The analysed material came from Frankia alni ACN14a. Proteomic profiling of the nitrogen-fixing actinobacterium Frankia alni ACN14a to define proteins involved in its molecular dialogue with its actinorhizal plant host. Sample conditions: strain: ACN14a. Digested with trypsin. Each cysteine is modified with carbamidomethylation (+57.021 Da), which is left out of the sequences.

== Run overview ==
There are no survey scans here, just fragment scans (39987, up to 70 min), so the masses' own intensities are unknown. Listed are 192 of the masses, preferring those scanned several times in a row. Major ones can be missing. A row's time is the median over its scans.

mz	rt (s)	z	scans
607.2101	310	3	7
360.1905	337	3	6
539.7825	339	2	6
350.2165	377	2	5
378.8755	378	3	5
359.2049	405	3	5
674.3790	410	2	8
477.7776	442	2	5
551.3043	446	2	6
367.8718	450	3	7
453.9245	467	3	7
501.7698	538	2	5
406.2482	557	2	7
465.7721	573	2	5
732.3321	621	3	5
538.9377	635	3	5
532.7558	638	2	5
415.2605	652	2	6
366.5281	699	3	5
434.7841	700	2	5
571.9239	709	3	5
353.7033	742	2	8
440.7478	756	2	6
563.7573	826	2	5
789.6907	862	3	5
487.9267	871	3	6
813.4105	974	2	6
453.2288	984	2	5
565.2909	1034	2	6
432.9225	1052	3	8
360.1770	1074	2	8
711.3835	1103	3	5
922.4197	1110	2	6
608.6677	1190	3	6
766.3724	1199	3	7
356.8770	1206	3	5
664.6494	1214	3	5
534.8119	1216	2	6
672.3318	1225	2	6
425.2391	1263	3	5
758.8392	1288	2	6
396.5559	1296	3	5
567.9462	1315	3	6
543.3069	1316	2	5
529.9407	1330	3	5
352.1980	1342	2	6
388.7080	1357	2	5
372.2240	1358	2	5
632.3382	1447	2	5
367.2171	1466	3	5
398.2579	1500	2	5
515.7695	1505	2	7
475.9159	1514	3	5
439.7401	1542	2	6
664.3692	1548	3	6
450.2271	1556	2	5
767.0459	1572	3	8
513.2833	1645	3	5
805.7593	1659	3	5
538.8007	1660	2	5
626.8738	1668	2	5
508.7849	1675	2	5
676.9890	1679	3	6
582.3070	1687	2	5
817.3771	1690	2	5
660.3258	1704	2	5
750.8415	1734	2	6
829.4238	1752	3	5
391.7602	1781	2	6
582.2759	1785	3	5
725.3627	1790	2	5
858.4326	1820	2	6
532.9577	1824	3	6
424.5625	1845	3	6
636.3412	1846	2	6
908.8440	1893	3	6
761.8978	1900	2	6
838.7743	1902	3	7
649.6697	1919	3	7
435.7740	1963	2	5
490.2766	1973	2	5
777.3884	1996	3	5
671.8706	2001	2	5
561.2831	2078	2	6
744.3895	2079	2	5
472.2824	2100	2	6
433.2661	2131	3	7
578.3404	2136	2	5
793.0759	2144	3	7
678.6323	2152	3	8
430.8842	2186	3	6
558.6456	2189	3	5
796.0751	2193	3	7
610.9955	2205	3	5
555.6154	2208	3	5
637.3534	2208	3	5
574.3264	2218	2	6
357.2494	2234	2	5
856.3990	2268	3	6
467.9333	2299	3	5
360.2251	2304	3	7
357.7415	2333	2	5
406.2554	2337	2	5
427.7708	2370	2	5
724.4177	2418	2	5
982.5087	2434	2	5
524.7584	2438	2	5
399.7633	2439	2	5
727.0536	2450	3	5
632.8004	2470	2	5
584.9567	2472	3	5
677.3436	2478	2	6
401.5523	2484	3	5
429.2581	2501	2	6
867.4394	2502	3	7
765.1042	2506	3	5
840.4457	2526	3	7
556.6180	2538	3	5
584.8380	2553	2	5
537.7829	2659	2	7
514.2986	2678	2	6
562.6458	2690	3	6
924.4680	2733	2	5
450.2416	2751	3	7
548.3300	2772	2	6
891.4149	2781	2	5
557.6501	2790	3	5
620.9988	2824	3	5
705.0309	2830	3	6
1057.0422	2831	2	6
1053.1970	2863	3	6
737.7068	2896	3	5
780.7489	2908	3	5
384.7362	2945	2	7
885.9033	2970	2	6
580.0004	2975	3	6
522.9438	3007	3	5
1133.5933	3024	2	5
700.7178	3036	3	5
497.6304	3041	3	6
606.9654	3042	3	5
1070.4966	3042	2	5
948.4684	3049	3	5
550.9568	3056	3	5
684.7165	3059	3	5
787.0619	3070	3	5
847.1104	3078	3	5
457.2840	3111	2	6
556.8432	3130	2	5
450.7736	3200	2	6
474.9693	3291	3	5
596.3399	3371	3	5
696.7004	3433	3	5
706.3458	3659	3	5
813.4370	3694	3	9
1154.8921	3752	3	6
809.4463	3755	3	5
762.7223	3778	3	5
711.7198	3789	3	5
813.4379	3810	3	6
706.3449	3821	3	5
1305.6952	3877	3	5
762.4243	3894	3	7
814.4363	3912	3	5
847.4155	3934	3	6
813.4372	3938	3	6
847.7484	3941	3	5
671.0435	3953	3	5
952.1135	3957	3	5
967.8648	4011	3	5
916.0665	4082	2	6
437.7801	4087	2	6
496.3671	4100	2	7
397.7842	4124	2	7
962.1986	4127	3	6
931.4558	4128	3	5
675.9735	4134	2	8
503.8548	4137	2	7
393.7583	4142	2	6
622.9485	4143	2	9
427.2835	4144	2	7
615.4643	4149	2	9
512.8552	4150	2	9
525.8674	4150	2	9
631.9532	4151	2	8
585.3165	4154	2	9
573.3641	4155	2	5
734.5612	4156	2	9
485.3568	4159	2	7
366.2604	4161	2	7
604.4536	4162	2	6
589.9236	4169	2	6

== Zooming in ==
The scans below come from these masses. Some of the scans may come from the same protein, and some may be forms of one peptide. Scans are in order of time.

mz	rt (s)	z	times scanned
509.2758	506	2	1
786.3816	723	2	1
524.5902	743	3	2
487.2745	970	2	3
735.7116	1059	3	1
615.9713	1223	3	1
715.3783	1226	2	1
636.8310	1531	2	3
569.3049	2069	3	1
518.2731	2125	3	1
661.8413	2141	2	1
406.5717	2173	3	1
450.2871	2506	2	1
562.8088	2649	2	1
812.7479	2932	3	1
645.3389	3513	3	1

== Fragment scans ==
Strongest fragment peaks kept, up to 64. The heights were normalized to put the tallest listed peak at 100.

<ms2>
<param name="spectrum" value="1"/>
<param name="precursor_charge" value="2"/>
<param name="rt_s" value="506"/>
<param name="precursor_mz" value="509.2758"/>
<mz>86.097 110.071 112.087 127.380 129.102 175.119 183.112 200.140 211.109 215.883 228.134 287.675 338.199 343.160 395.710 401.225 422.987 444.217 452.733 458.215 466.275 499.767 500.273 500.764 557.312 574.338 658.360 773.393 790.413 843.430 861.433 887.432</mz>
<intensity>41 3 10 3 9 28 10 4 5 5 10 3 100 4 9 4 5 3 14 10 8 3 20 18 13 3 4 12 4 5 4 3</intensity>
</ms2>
Peak annotations: 175.119 = y1 +R; 574.338 = y5; 287.675 = y5 2+; 338.199 = y6 2+ +T; 790.413 = y7 +D; 395.710 = y7 2+; 452.733 = y8 2+ +N; 228.134 = b2 +LN; 343.160 = b3 +D; 843.430 = b8; 401.225 = y3-NH3; 557.312 = y5-NH3; 658.360 = y6-NH3; 773.393 = y7-NH3; 887.432 = y8-NH3; 211.109 = b2-NH3; 200.140 = a2; 500.273 = precursor-H2O 2+; 500.764 = precursor-NH3 2+; 86.097 = immonium L/I; 112.087 = immonium R-NH3
Top hit: LNDTGVSRR
How sure: almost certain
Alternative assignments: none found
Protein: FHA domain-containing protein (FRAAL6749, Q0RB16)

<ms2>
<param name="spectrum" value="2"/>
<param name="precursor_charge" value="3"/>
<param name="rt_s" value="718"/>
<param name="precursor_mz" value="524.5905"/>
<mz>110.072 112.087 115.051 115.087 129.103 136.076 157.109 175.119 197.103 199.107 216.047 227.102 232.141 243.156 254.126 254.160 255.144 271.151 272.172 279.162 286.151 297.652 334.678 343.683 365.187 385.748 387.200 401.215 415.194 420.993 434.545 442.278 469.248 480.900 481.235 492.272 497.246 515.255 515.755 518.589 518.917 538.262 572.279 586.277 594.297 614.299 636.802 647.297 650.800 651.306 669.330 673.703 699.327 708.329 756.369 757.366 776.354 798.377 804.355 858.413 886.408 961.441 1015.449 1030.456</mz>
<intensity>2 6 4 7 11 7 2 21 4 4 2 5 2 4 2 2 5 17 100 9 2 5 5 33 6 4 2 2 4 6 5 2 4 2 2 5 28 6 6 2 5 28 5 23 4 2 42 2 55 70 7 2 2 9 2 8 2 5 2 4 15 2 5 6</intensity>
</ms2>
Peak annotations: 175.119 = y1 +R; 272.172 = y2 +P; 401.215 = y3 +E; 279.162 = y4 2+ +R; 343.683 = y5 2+ +E; 538.262 = y8 2+ +PYE; 651.306 = y10 2+ +PE; 434.545 = y10 3+; 115.051 = b2 +GG; 271.151 = b3 +R; 497.246 = b5 +PE; 594.297 = b6 +P; 297.652 = b6 2+; 757.366 = b7 +Y; 886.408 = b8 +E; 1015.449 = b9 +E; 586.277 = b10 2+ +R; 650.800 = b11 2+ +E; 699.327 = b12 2+ +P; 157.109 = y1-H2O; 254.160 = y2-H2O; 255.144 = y2-NH3; 669.330 = y5-NH3; 334.678 = y5-H2O 2+; 798.377 = y6-NH3; 961.441 = y7-NH3; 254.126 = b3-NH3; 243.156 = a3; 469.248 = a5; 858.413 = a8; 518.589 = precursor-H2O 3+; 518.917 = precursor-NH3 3+; 199.107 = PE-CO internal; 227.102 = PE internal; 286.151 = ER internal; 415.194 = EER internal; 804.355 = PYEERE internal; 112.087 = immonium R-NH3; 136.076 = immonium Y
Top hit: GGRPEPYEEREPR
How sure: almost certain
Alternative assignments: none found
Protein: FHA domain-containing protein (FRAAL6749, Q0RB16)

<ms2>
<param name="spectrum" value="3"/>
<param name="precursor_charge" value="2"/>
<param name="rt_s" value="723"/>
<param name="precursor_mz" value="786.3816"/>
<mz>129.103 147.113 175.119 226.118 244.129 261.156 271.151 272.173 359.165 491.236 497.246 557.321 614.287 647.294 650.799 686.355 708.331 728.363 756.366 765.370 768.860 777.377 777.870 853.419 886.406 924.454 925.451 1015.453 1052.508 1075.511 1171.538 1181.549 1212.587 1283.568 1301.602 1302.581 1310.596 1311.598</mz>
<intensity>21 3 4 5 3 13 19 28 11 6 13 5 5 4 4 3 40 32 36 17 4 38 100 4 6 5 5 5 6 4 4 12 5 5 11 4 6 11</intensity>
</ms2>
The same neutral mass as scan 2, in a different charge state and at about the same time. Recurring here: scan 2's b3, b5, b8, b9, b11 2+, y1 and y2.
Peak annotations: 175.119 = y1 +R; 272.173 = y2 +P; 557.321 = y4 +RE; 686.355 = y5 +E; 1075.511 = y8 +PYE; 1301.602 = y10 +PE; 271.151 = b3 +GGR; 497.246 = b5 +PE; 886.406 = b8 +PYE; 1015.453 = b9 +E; 1171.538 = b10 +R; 650.799 = b11 2+ +E; 1283.568 = b11-NH3; 777.377 = precursor-H2O 2+; 777.870 = precursor-NH3 2+
Top hit: GGRPEPYEEREPR
How sure: almost certain
Alternative assignments: none found
Protein: FHA domain-containing protein (FRAAL6749, Q0RB16)
Probable second peptide in the scan: DSRPASPAAAGAEENK, charge 2, m/z 785.88; its peaks: 147.113 = y1; 261.156 = y2; 359.165 = b3; 614.287 = b6; 647.294 = y6; 853.419 = b9; 924.454 = b10; 1052.508 = b12; 1181.549 = b13; 1212.587 = y13; 1310.596 = b14

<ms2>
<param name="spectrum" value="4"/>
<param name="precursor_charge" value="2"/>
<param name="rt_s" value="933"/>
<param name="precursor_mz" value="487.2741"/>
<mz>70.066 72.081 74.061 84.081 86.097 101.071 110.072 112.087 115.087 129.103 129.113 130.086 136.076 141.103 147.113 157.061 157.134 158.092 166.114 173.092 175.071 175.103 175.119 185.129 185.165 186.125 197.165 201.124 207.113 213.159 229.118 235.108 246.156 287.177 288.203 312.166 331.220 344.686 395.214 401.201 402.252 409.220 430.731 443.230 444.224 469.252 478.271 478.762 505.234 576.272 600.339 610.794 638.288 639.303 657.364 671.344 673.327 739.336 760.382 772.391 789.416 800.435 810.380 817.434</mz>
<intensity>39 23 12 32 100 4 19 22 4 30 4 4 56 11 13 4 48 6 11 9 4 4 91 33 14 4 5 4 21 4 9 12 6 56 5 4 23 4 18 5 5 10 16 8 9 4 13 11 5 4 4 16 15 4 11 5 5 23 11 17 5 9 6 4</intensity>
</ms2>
Peak annotations: 175.119 = y1 +R; 331.220 = y2 +R; 287.177 = y4 2+ +IE; 344.686 = y5 2+ +D; 789.416 = y6 +T; 395.214 = y6 2+; 430.731 = y7 2+ +A; 185.129 = b2 +LA; 401.201 = b4 +TD; 158.092 = y1-NH3; 443.230 = y3-NH3; 671.344 = y5-NH3; 772.391 = y6-NH3; 157.134 = a2; 478.271 = precursor-H2O 2+; 478.762 = precursor-NH3 2+; 173.092 = AT internal; 201.124 = DI-CO internal; 229.118 = DI internal; 74.061 = immonium T; 86.097 = immonium L/I; 112.087 = immonium R-NH3; 129.113 = immonium R
Top hit: LATDIERR
How sure: almost certain
Alternative assignments: none found
Protein: Transcriptional regulator (GntR-family) (FRAAL1728, Q0RPZ8)

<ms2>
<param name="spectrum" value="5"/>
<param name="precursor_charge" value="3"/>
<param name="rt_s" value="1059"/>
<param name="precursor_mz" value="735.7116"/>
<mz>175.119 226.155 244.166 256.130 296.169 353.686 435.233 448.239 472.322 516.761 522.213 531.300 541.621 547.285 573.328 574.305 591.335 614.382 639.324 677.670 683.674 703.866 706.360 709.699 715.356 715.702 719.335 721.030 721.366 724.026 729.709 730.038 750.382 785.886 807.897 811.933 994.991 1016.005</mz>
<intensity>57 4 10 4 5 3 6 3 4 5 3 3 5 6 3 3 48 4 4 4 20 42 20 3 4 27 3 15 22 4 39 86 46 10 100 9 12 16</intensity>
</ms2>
Peak annotations: 175.119 = y1 +R; 591.335 = y4 +PYR; 296.169 = y4 2+; 706.360 = y5 +D; 353.686 = y5 2+; 811.933 = y13 2+; 448.239 = b8 2+; 547.285 = b10 2+ +PT; 750.382 = b14 2+; 807.897 = b15 2+ +D; 1016.005 = b18 2+ +PYR; 573.328 = y4-H2O; 574.305 = y4-NH3; 256.130 = b3-H2O; 721.366 = b7-H2O; 729.709 = precursor-H2O 3+; 730.038 = precursor-NH3 3+
Top hit: TTAPPDRRPTPPPDDPYRR
How sure: highly likely
Alternative assignments: none found
Protein: FHA domain-containing protein (FRAAL6749, Q0RB16)

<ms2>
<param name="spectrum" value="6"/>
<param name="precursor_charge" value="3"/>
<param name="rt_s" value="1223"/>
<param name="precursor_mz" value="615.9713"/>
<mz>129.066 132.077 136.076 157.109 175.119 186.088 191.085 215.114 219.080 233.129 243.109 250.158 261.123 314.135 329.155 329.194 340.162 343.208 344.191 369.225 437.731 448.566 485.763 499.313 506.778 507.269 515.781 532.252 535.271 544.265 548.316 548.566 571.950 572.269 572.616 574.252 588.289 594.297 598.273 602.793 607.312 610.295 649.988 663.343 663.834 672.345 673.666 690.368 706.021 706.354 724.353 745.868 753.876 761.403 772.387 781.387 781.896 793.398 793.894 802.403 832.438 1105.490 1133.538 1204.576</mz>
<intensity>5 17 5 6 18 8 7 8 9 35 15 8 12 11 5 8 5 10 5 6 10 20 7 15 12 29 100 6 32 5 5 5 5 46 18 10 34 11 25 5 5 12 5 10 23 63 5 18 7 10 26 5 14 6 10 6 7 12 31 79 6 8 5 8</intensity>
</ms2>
Peak annotations: 175.119 = y1 +R; 343.208 = y3 +PA; 499.313 = y4 +R; 250.158 = y4 2+; 515.781 = y8 2+; 672.345 = y11 2+ +PTD; 753.876 = y12 2+ +Y; 802.403 = y13 2+ +P; 535.271 = y13 3+; 243.109 = b3 +GGQ; 340.162 = b4 +P; 157.109 = y1-H2O; 506.778 = y8-H2O 2+; 507.269 = y8-NH3 2+; 663.343 = y11-H2O 2+; 663.834 = y11-NH3 2+; 793.398 = y13-H2O 2+; 793.894 = y13-NH3 2+; 215.114 = a3; 610.295 = precursor-NH3 3+; 186.088 = GQ internal; 233.129 = PY-CO internal; 261.123 = PY internal; 314.135 = PTD internal; 532.252 = DPYR internal; 574.252 = PYPTD internal; 136.076 = immonium Y
Top hit: GGQPYPTDPYRDRPAR
How sure: highly likely
Alternative assignments: none found
Protein: FHA domain-containing protein (FRAAL6749, Q0RB16)
Probable second peptide in the scan: M[Oxidation]AAGQAVADDAAAPHSPPR, charge 3, m/z 616.96; its peaks: 219.080 = b2; 369.225 = y3; 690.368 = y6; 761.403 = y7; 832.438 = y8; 1133.538 = y11; 1204.576 = y12

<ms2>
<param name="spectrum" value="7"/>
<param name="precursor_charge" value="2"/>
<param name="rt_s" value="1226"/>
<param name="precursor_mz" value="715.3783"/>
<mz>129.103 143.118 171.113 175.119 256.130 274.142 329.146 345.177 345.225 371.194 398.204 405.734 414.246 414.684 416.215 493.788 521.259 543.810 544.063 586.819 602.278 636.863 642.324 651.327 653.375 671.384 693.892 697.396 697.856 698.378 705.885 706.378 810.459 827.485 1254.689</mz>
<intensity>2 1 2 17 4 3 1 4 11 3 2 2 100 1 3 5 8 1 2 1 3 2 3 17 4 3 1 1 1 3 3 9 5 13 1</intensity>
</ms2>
Peak annotations: 175.119 = y1 +R; 827.485 = y8; 414.246 = y8 2+; 1254.689 = y13; 274.142 = b3 +SSV; 345.177 = b4 +A; 416.215 = b5 +A; 602.278 = b7 +AD; 810.459 = y8-NH3; 405.734 = y8-NH3 2+; 256.130 = b3-H2O; 398.204 = b5-H2O; 143.118 = VA-CO internal; 171.113 = VA internal; 329.146 = AAAD internal
Top hit: SSVAAADPGVVSGRR via the M+1 peak
How sure: highly likely
Alternative assignments: none found
Protein: FHA domain-containing protein (FRAAL6749, Q0RB16)

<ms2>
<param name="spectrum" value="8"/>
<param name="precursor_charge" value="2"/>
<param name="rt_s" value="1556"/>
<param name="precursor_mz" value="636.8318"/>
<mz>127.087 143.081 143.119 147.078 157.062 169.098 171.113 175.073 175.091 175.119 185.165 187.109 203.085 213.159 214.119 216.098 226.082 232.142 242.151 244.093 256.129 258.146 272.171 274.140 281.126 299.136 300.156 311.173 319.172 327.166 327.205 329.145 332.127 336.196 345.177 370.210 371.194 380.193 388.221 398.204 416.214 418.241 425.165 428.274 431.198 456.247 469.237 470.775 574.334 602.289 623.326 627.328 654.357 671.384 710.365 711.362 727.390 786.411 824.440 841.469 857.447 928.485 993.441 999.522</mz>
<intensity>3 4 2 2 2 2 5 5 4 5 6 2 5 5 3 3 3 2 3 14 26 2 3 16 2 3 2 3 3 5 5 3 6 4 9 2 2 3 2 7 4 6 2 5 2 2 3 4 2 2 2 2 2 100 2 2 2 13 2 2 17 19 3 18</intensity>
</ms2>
Peak annotations: 175.119 = y1 +R; 232.142 = y2 +G; 319.172 = y3 +S; 418.241 = y4 +V; 574.334 = y6 +GV; 671.384 = y7 +P; 336.196 = y7 2+; 786.411 = y8 +D; 857.447 = y9 +A; 928.485 = y10 +A; 999.522 = y11 +A; 175.073 = b2 +SS; 274.140 = b3 +V; 345.177 = b4 +A; 416.214 = b5 +A; 654.357 = y7-NH3; 157.062 = b2-H2O; 256.129 = b3-H2O; 327.166 = b4-H2O; 398.204 = b5-H2O; 469.237 = b6-H2O; 147.078 = a2; 388.221 = a5; 143.081 = AA internal; 143.119 = VA-CO internal; 169.098 = SV-H2O internal; 171.113 = VA internal; 187.109 = SV internal; 214.119 = AAA internal; 242.151 = VAA internal; 258.146 = SVA internal; 329.145 = AAAD internal
Top hit: SSVAAADPGVVSGR
How sure: almost certain
Alternative assignments: none found
Protein: FHA domain-containing protein (FRAAL6749, Q0RB16)

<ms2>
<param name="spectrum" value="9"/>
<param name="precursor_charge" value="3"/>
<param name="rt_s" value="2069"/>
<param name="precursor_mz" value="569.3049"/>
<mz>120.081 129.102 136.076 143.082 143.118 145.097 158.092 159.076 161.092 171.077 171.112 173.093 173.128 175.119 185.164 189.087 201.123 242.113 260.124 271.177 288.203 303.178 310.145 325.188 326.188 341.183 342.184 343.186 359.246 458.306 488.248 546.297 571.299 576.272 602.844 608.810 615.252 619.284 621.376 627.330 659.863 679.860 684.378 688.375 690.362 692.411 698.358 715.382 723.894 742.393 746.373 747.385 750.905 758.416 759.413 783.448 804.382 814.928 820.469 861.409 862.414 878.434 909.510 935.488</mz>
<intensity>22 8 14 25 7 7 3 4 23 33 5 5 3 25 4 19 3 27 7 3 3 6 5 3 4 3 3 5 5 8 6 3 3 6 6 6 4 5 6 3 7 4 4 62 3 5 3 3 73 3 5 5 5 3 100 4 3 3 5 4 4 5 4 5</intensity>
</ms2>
Peak annotations: 175.119 = y1 +R; 288.203 = y2 +L; 458.306 = y4 +VA; 621.376 = y5 +Y; 692.411 = y6 +A; 820.469 = y7 +Q; 935.488 = y8 +D; 546.297 = y9 2+ +R; 602.844 = y10 2+ +L; 659.863 = y11 2+ +N; 688.375 = y12 2+ +G; 723.894 = y13 2+ +A; 759.413 = y14 2+ +A; 189.087 = b2 +ST; 260.124 = b3 +A; 158.092 = y1-NH3; 271.177 = y2-NH3; 679.860 = y12-NH3 2+; 715.382 = y13-NH3 2+; 750.905 = y14-NH3 2+; 171.077 = b2-H2O; 242.113 = b3-H2O; 161.092 = a2; 143.082 = AA internal; 143.118 = VA-CO internal; 145.097 = TA-CO internal; 171.112 = VA internal; 173.093 = TA internal; 136.076 = immonium Y
Top hit: STAAGNLRDQAYVALR
How sure: almost certain
Alternative assignments: none found
Protein: HTH gntR-type domain-containing protein (FRAAL6405, Q0RC02)

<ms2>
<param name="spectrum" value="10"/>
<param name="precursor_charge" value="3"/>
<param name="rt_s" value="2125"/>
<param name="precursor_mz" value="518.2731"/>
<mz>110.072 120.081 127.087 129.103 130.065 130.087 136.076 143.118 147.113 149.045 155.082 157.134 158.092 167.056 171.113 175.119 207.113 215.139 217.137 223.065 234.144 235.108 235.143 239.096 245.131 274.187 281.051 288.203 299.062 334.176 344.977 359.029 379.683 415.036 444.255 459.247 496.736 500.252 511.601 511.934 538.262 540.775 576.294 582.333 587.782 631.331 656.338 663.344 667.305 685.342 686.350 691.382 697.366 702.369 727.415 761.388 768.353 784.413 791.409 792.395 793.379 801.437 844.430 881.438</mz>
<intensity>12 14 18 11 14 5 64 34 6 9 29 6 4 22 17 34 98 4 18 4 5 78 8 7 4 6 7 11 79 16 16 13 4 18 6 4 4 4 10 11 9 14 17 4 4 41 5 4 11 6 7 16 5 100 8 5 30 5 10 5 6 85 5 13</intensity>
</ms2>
Peak annotations: 175.119 = y1 +R; 459.247 = y8 2+; 540.775 = y9 2+ +Y; 576.294 = y10 2+ +A; 844.430 = b8-H2O; 158.092 = a2; 511.601 = precursor-H2O 3+; 511.934 = precursor-NH3 3+; 136.076 = immonium Y
Top hit: QGTLAYVEEATGRR via the M+2 peak
How sure: more likely than not
Alternative assignments: none found
Protein: Transcriptional regulator (GntR-family) (FRAAL1728, Q0RPZ8), if the peptide is right

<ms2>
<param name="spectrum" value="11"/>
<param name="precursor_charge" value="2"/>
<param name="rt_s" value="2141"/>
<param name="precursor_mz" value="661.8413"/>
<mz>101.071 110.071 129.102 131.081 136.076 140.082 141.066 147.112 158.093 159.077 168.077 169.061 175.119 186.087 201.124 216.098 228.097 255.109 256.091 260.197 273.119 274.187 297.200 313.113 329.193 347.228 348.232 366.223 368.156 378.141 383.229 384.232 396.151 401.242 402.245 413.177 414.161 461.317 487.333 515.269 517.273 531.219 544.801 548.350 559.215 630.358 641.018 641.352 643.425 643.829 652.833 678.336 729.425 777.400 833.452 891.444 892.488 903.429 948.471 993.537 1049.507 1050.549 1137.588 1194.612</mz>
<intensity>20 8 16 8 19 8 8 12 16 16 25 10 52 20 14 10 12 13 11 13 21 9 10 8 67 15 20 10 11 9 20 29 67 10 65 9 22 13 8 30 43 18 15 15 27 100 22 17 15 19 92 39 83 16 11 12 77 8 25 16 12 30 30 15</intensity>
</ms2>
Peak annotations: 175.119 = y1 +R; 274.187 = y2 +V; 402.245 = y3 +Q; 517.273 = y4 +D; 630.358 = y5 +L; 729.425 = y6 +V; 892.488 = y7 +Y; 993.537 = y8 +T; 1050.549 = y9 +G; 1137.588 = y10 +S; 1194.612 = y11 +G; 186.087 = b2 +QG; 273.119 = b3 +S; 384.232 = y3-H2O; 168.077 = b2-H2O; 169.061 = b2-NH3; 255.109 = b3-H2O; 256.091 = b3-NH3; 313.113 = b4-NH3; 413.177 = b5-H2O; 414.161 = b5-NH3; 903.429 = b9-H2O; 101.071 = a1; 158.093 = a2; 652.833 = precursor-H2O 2+; 131.081 = GT-CO internal; 141.066 = GT-H2O internal; 159.077 = GT internal; 136.076 = immonium Y
Top hit: QGSGTYVLDQVR
How sure: almost certain
Alternative assignments: none found
Protein: Transcriptional regulator (GntR-family) (FRAAL1728, Q0RPZ8)

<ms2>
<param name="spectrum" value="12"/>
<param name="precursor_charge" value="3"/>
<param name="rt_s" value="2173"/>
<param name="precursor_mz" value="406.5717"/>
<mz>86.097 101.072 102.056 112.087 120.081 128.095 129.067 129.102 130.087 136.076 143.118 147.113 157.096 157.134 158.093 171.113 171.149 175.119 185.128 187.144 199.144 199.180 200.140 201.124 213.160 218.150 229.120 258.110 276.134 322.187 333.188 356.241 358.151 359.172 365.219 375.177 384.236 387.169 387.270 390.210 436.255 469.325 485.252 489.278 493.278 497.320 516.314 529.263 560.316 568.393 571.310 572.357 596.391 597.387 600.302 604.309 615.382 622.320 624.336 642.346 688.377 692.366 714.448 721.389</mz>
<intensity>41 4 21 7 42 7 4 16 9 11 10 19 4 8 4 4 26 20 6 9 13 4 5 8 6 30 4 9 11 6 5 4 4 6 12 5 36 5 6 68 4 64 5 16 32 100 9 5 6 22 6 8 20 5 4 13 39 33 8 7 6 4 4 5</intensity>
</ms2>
Peak annotations: 147.113 = y1 +K; 218.150 = y2 +A; 365.219 = y3 +F; 436.255 = y4 +A; 493.278 = y5 +G; 622.320 = y6 +E; 721.389 = y7 +V; 384.236 = b4; 497.320 = b5 +L; 596.391 = b6 +V; 129.102 = y1-H2O; 130.087 = y1-NH3; 200.140 = y2-H2O; 201.124 = y2-NH3; 604.309 = y6-H2O; 356.241 = a4; 469.325 = a5; 568.393 = a6; 101.072 = GA-CO internal; 129.067 = GA internal; 143.118 = LG-CO internal; 171.113 = LG internal; 213.160 = LV internal; 229.120 = VE internal; 258.110 = EGA internal; 276.134 = GAF internal; 86.097 = immonium L/I; 102.056 = immonium E; 112.087 = immonium R-NH3; 120.081 = immonium F
Top hit: RLGGLVEGAFAK
How sure: almost certain
Alternative assignments: none found
Protein: FHA domain-containing protein (FRAAL6749, Q0RB16)
Probable second peptide in the scan: VVVELVR, charge 2, m/z 407.26; its peaks: 175.119 = y1; 199.144 = b2; 387.270 = y3; 516.314 = y4; 615.382 = y5; 714.448 = y6

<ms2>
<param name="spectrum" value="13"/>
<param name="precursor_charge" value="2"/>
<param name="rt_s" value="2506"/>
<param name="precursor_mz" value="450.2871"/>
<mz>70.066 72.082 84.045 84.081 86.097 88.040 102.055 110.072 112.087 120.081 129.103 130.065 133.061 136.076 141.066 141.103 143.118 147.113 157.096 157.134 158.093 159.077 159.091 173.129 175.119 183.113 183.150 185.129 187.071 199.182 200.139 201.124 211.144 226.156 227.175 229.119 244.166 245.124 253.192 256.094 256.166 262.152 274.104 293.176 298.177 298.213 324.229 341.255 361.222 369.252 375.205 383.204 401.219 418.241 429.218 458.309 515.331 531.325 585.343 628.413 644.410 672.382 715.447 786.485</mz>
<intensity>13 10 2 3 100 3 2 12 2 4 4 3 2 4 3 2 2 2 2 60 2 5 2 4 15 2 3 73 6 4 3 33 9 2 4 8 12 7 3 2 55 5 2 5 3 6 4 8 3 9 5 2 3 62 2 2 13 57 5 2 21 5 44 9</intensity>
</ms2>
Peak annotations: 175.119 = y1 +R; 262.152 = y2 +S; 361.222 = y3 +V; 418.241 = y4 +G; 531.325 = y5 +L; 644.410 = y6 +L; 715.447 = y7 +A; 786.485 = y8 +A; 185.129 = b2 +LA; 256.166 = b3 +A; 369.252 = b4 +L; 158.093 = y1-NH3; 245.124 = y2-NH3; 401.219 = y4-NH3; 157.134 = a2; 341.255 = a4; 129.103 = GV-CO internal; 157.096 = GV internal; 199.182 = LL-CO internal; 227.175 = LL internal; 298.213 = ALL internal; 72.082 = immonium V; 86.097 = immonium L/I; 112.087 = immonium R-NH3
Top hit: LAALLGVSR
How sure: almost certain
Alternative assignments: none found
Protein: HTH gntR-type domain-containing protein (FRAAL6405, Q0RC02)

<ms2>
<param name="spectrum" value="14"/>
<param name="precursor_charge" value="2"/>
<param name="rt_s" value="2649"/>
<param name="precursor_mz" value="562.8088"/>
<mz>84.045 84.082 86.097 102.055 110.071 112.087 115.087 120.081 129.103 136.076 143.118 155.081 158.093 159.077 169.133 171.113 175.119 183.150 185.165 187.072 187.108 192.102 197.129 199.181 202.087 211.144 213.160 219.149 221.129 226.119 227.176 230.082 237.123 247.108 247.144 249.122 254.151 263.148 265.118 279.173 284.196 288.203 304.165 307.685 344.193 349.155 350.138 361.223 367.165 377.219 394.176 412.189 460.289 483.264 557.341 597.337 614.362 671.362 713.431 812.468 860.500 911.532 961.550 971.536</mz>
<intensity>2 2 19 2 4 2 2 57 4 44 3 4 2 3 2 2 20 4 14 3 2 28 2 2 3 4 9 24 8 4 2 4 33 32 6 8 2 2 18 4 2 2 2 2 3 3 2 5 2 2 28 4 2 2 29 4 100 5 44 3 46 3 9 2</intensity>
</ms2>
Peak annotations: 175.119 = y1 +R; 361.223 = y3 +SV; 460.289 = y4 +V; 557.341 = y5 +P; 279.173 = y5 2+; 614.362 = y6 +G; 307.685 = y6 2+; 713.431 = y7 +V; 860.500 = y8 +F; 961.550 = y9 +T; 265.118 = b2 +YT; 412.189 = b3 +F; 158.093 = y1-NH3; 344.193 = y3-NH3; 597.337 = y6-NH3; 247.108 = b2-H2O; 394.176 = b3-H2O; 237.123 = a2; 155.081 = GP internal; 169.133 = PV-CO internal; 187.108 = VS internal; 197.129 = PV internal; 219.149 = FV-CO internal; 221.129 = TF-CO internal; 247.144 = FV internal; 249.122 = TF internal; 254.151 = VGP internal; 304.165 = FVG internal; 112.087 = immonium R-NH3; 120.081 = immonium F; 136.076 = immonium Y
Top hit: YTFVGPVSVR
How sure: almost certain
Alternative assignments: none found
Protein: FHA domain-containing protein (FRAAL6749, Q0RB16)

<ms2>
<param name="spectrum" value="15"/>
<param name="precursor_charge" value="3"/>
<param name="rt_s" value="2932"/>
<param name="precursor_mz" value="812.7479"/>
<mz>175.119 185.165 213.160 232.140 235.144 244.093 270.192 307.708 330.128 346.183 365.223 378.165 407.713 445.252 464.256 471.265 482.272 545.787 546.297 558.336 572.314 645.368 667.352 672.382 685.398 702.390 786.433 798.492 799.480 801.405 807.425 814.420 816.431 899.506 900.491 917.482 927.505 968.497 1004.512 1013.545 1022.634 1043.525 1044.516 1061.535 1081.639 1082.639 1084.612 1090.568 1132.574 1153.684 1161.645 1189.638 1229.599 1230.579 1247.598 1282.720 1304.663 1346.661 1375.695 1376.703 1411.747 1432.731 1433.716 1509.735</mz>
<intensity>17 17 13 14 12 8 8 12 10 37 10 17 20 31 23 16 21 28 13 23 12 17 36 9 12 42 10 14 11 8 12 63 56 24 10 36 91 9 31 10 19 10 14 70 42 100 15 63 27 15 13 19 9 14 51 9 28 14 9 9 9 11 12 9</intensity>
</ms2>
Peak annotations: 175.119 = y1 +R; 232.140 = y2 +G; 346.183 = y3 +N; 445.252 = y4 +V; 558.336 = y5 +L; 645.368 = y6 +S; 702.390 = y7 +G; 816.431 = y8 +N; 917.482 = y9 +T; 1004.512 = y10 +S; 1061.535 = y11 +G; 1132.574 = y12 +A; 1247.598 = y13 +D; 1346.661 = y14 +V; 1509.735 = y15 +Y; 270.192 = b2 +RL; 482.272 = b4 +PD; 667.352 = b6 +GQ; 814.420 = b7 +F; 407.713 = b7 2+; 927.505 = b8 +L; 464.256 = b8 2+; 1090.568 = b9 +Y; 545.787 = b9 2+; 1189.638 = b10 +V; 1304.663 = b11 +D; 1375.695 = b12 +A; 1432.731 = b13 +G; 1043.525 = y11-H2O; 1044.516 = y11-NH3; 1230.579 = y13-NH3; 899.506 = a8; 1161.645 = a10; 185.165 = LV-CO internal; 213.160 = LV internal; 244.093 = DAG internal; 378.165 = YVD internal; 1376.703 = b12 iso1
Top hit: RLPDGQFLYVDAGSTNGSLVNGR
How sure: almost certain
Alternative assignments: none found
Protein: FHA domain-containing protein (FRAAL6749, Q0RB16)

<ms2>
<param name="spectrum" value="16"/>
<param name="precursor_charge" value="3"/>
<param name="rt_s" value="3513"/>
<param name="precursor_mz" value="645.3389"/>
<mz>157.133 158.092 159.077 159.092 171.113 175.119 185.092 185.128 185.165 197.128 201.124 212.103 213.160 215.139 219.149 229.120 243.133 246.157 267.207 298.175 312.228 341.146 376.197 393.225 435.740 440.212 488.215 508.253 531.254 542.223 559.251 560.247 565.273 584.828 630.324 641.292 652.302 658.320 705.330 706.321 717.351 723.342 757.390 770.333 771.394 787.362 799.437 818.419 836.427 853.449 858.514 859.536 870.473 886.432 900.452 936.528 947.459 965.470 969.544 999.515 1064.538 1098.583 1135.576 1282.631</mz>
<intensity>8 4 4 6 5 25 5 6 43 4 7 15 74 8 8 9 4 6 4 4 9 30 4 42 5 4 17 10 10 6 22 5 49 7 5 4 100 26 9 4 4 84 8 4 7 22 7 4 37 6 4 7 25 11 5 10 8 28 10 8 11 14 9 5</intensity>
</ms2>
Peak annotations: 175.119 = y1 +R; 246.157 = y2 +A; 393.225 = y3 +F; 508.253 = y4 +D; 565.273 = y5 +G; 652.302 = y6 +S; 723.342 = y7 +A; 836.427 = y8 +L; 965.470 = y9 +E; 1064.538 = y10 +V; 1135.576 = y11 +A; 213.160 = b2 +VL; 312.228 = b3 +V; 799.437 = b7; 870.473 = b8 +A; 969.544 = b9 +V; 1098.583 = b10 +E; 158.092 = y1-NH3; 376.197 = y3-NH3; 705.330 = y7-H2O; 706.321 = y7-NH3; 818.419 = y8-H2O; 947.459 = y9-H2O; 853.449 = b8-NH3; 185.165 = a2; 157.133 = LA-CO internal; 159.077 = AS internal; 171.113 = AV internal; 185.128 = LA internal; 197.128 = VP internal; 201.124 = VE-CO internal; 212.103 = PN internal; 215.139 = EL-CO internal; 229.120 = VE internal; 243.133 = EL internal; 341.146 = PNE internal; 440.212 = VPNE internal; 488.215 = PNEF internal; 559.251 = PNEFA internal; 658.320 = PNEFAV internal
Top hit: VLVPNEFAVELASGDFAR
How sure: almost certain
Alternative assignments: none found
Protein: FHA domain-containing protein (FRAAL6749, Q0RB16)

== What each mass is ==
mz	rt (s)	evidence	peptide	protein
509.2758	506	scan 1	LNDTGVSRR	FHA domain-containing protein (Q0RB16)
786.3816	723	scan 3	GGRPEPYEEREPR	FHA domain-containing protein (Q0RB16)
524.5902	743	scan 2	GGRPEPYEEREPR	FHA domain-containing protein (Q0RB16)
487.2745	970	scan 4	LATDIERR	Transcriptional regulator (GntR-family) (Q0RPZ8)
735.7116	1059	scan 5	TTAPPDRRPTPPPDDPYRR	FHA domain-containing protein (Q0RB16)
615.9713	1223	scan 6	GGQPYPTDPYRDRPAR	FHA domain-containing protein (Q0RB16)
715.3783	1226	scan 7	SSVAAADPGVVSGRR via the M+1 peak	FHA domain-containing protein (Q0RB16)
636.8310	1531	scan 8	SSVAAADPGVVSGR	FHA domain-containing protein (Q0RB16)
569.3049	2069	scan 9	STAAGNLRDQAYVALR	HTH gntR-type domain-containing protein (Q0RC02)
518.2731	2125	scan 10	QGTLAYVEEATGRR via the M+2 peak (uncertain)	Transcriptional regulator (GntR-family) (Q0RPZ8), if the peptide is right
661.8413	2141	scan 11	QGSGTYVLDQVR	Transcriptional regulator (GntR-family) (Q0RPZ8)
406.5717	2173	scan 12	RLGGLVEGAFAK	FHA domain-containing protein (Q0RB16)
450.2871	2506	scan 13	LAALLGVSR	HTH gntR-type domain-containing protein (Q0RC02)
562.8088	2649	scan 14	YTFVGPVSVR	FHA domain-containing protein (Q0RB16)
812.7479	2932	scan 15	RLPDGQFLYVDAGSTNGSLVNGR	FHA domain-containing protein (Q0RB16)
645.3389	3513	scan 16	VLVPNEFAVELASGDFAR	FHA domain-containing protein (Q0RB16)

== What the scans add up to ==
- Scans 1, 2, 3, 5, 6, 7, 8, 12, 14, 15 and 16: 10 peptides of FHA domain-containing protein (FRAAL6749, Q0RB16). These scans cover residues 10-21, 51-68, 93-102, 118-132, 182-190, 196-218, 268-286 and 292-320 of its 465 residues.
- Scans 4 and 11: 2 peptides of Transcriptional regulator (GntR-family) (FRAAL1728, Q0RPZ8). These scans cover residues 119-130 and 247-254 of its 302 residues. Scan 10 may belong here too.
- Scans 9 and 13: 2 peptides of HTH gntR-type domain-containing protein (FRAAL6405, Q0RC02). These scans cover residues 9-24 and 43-51 of its 241 residues.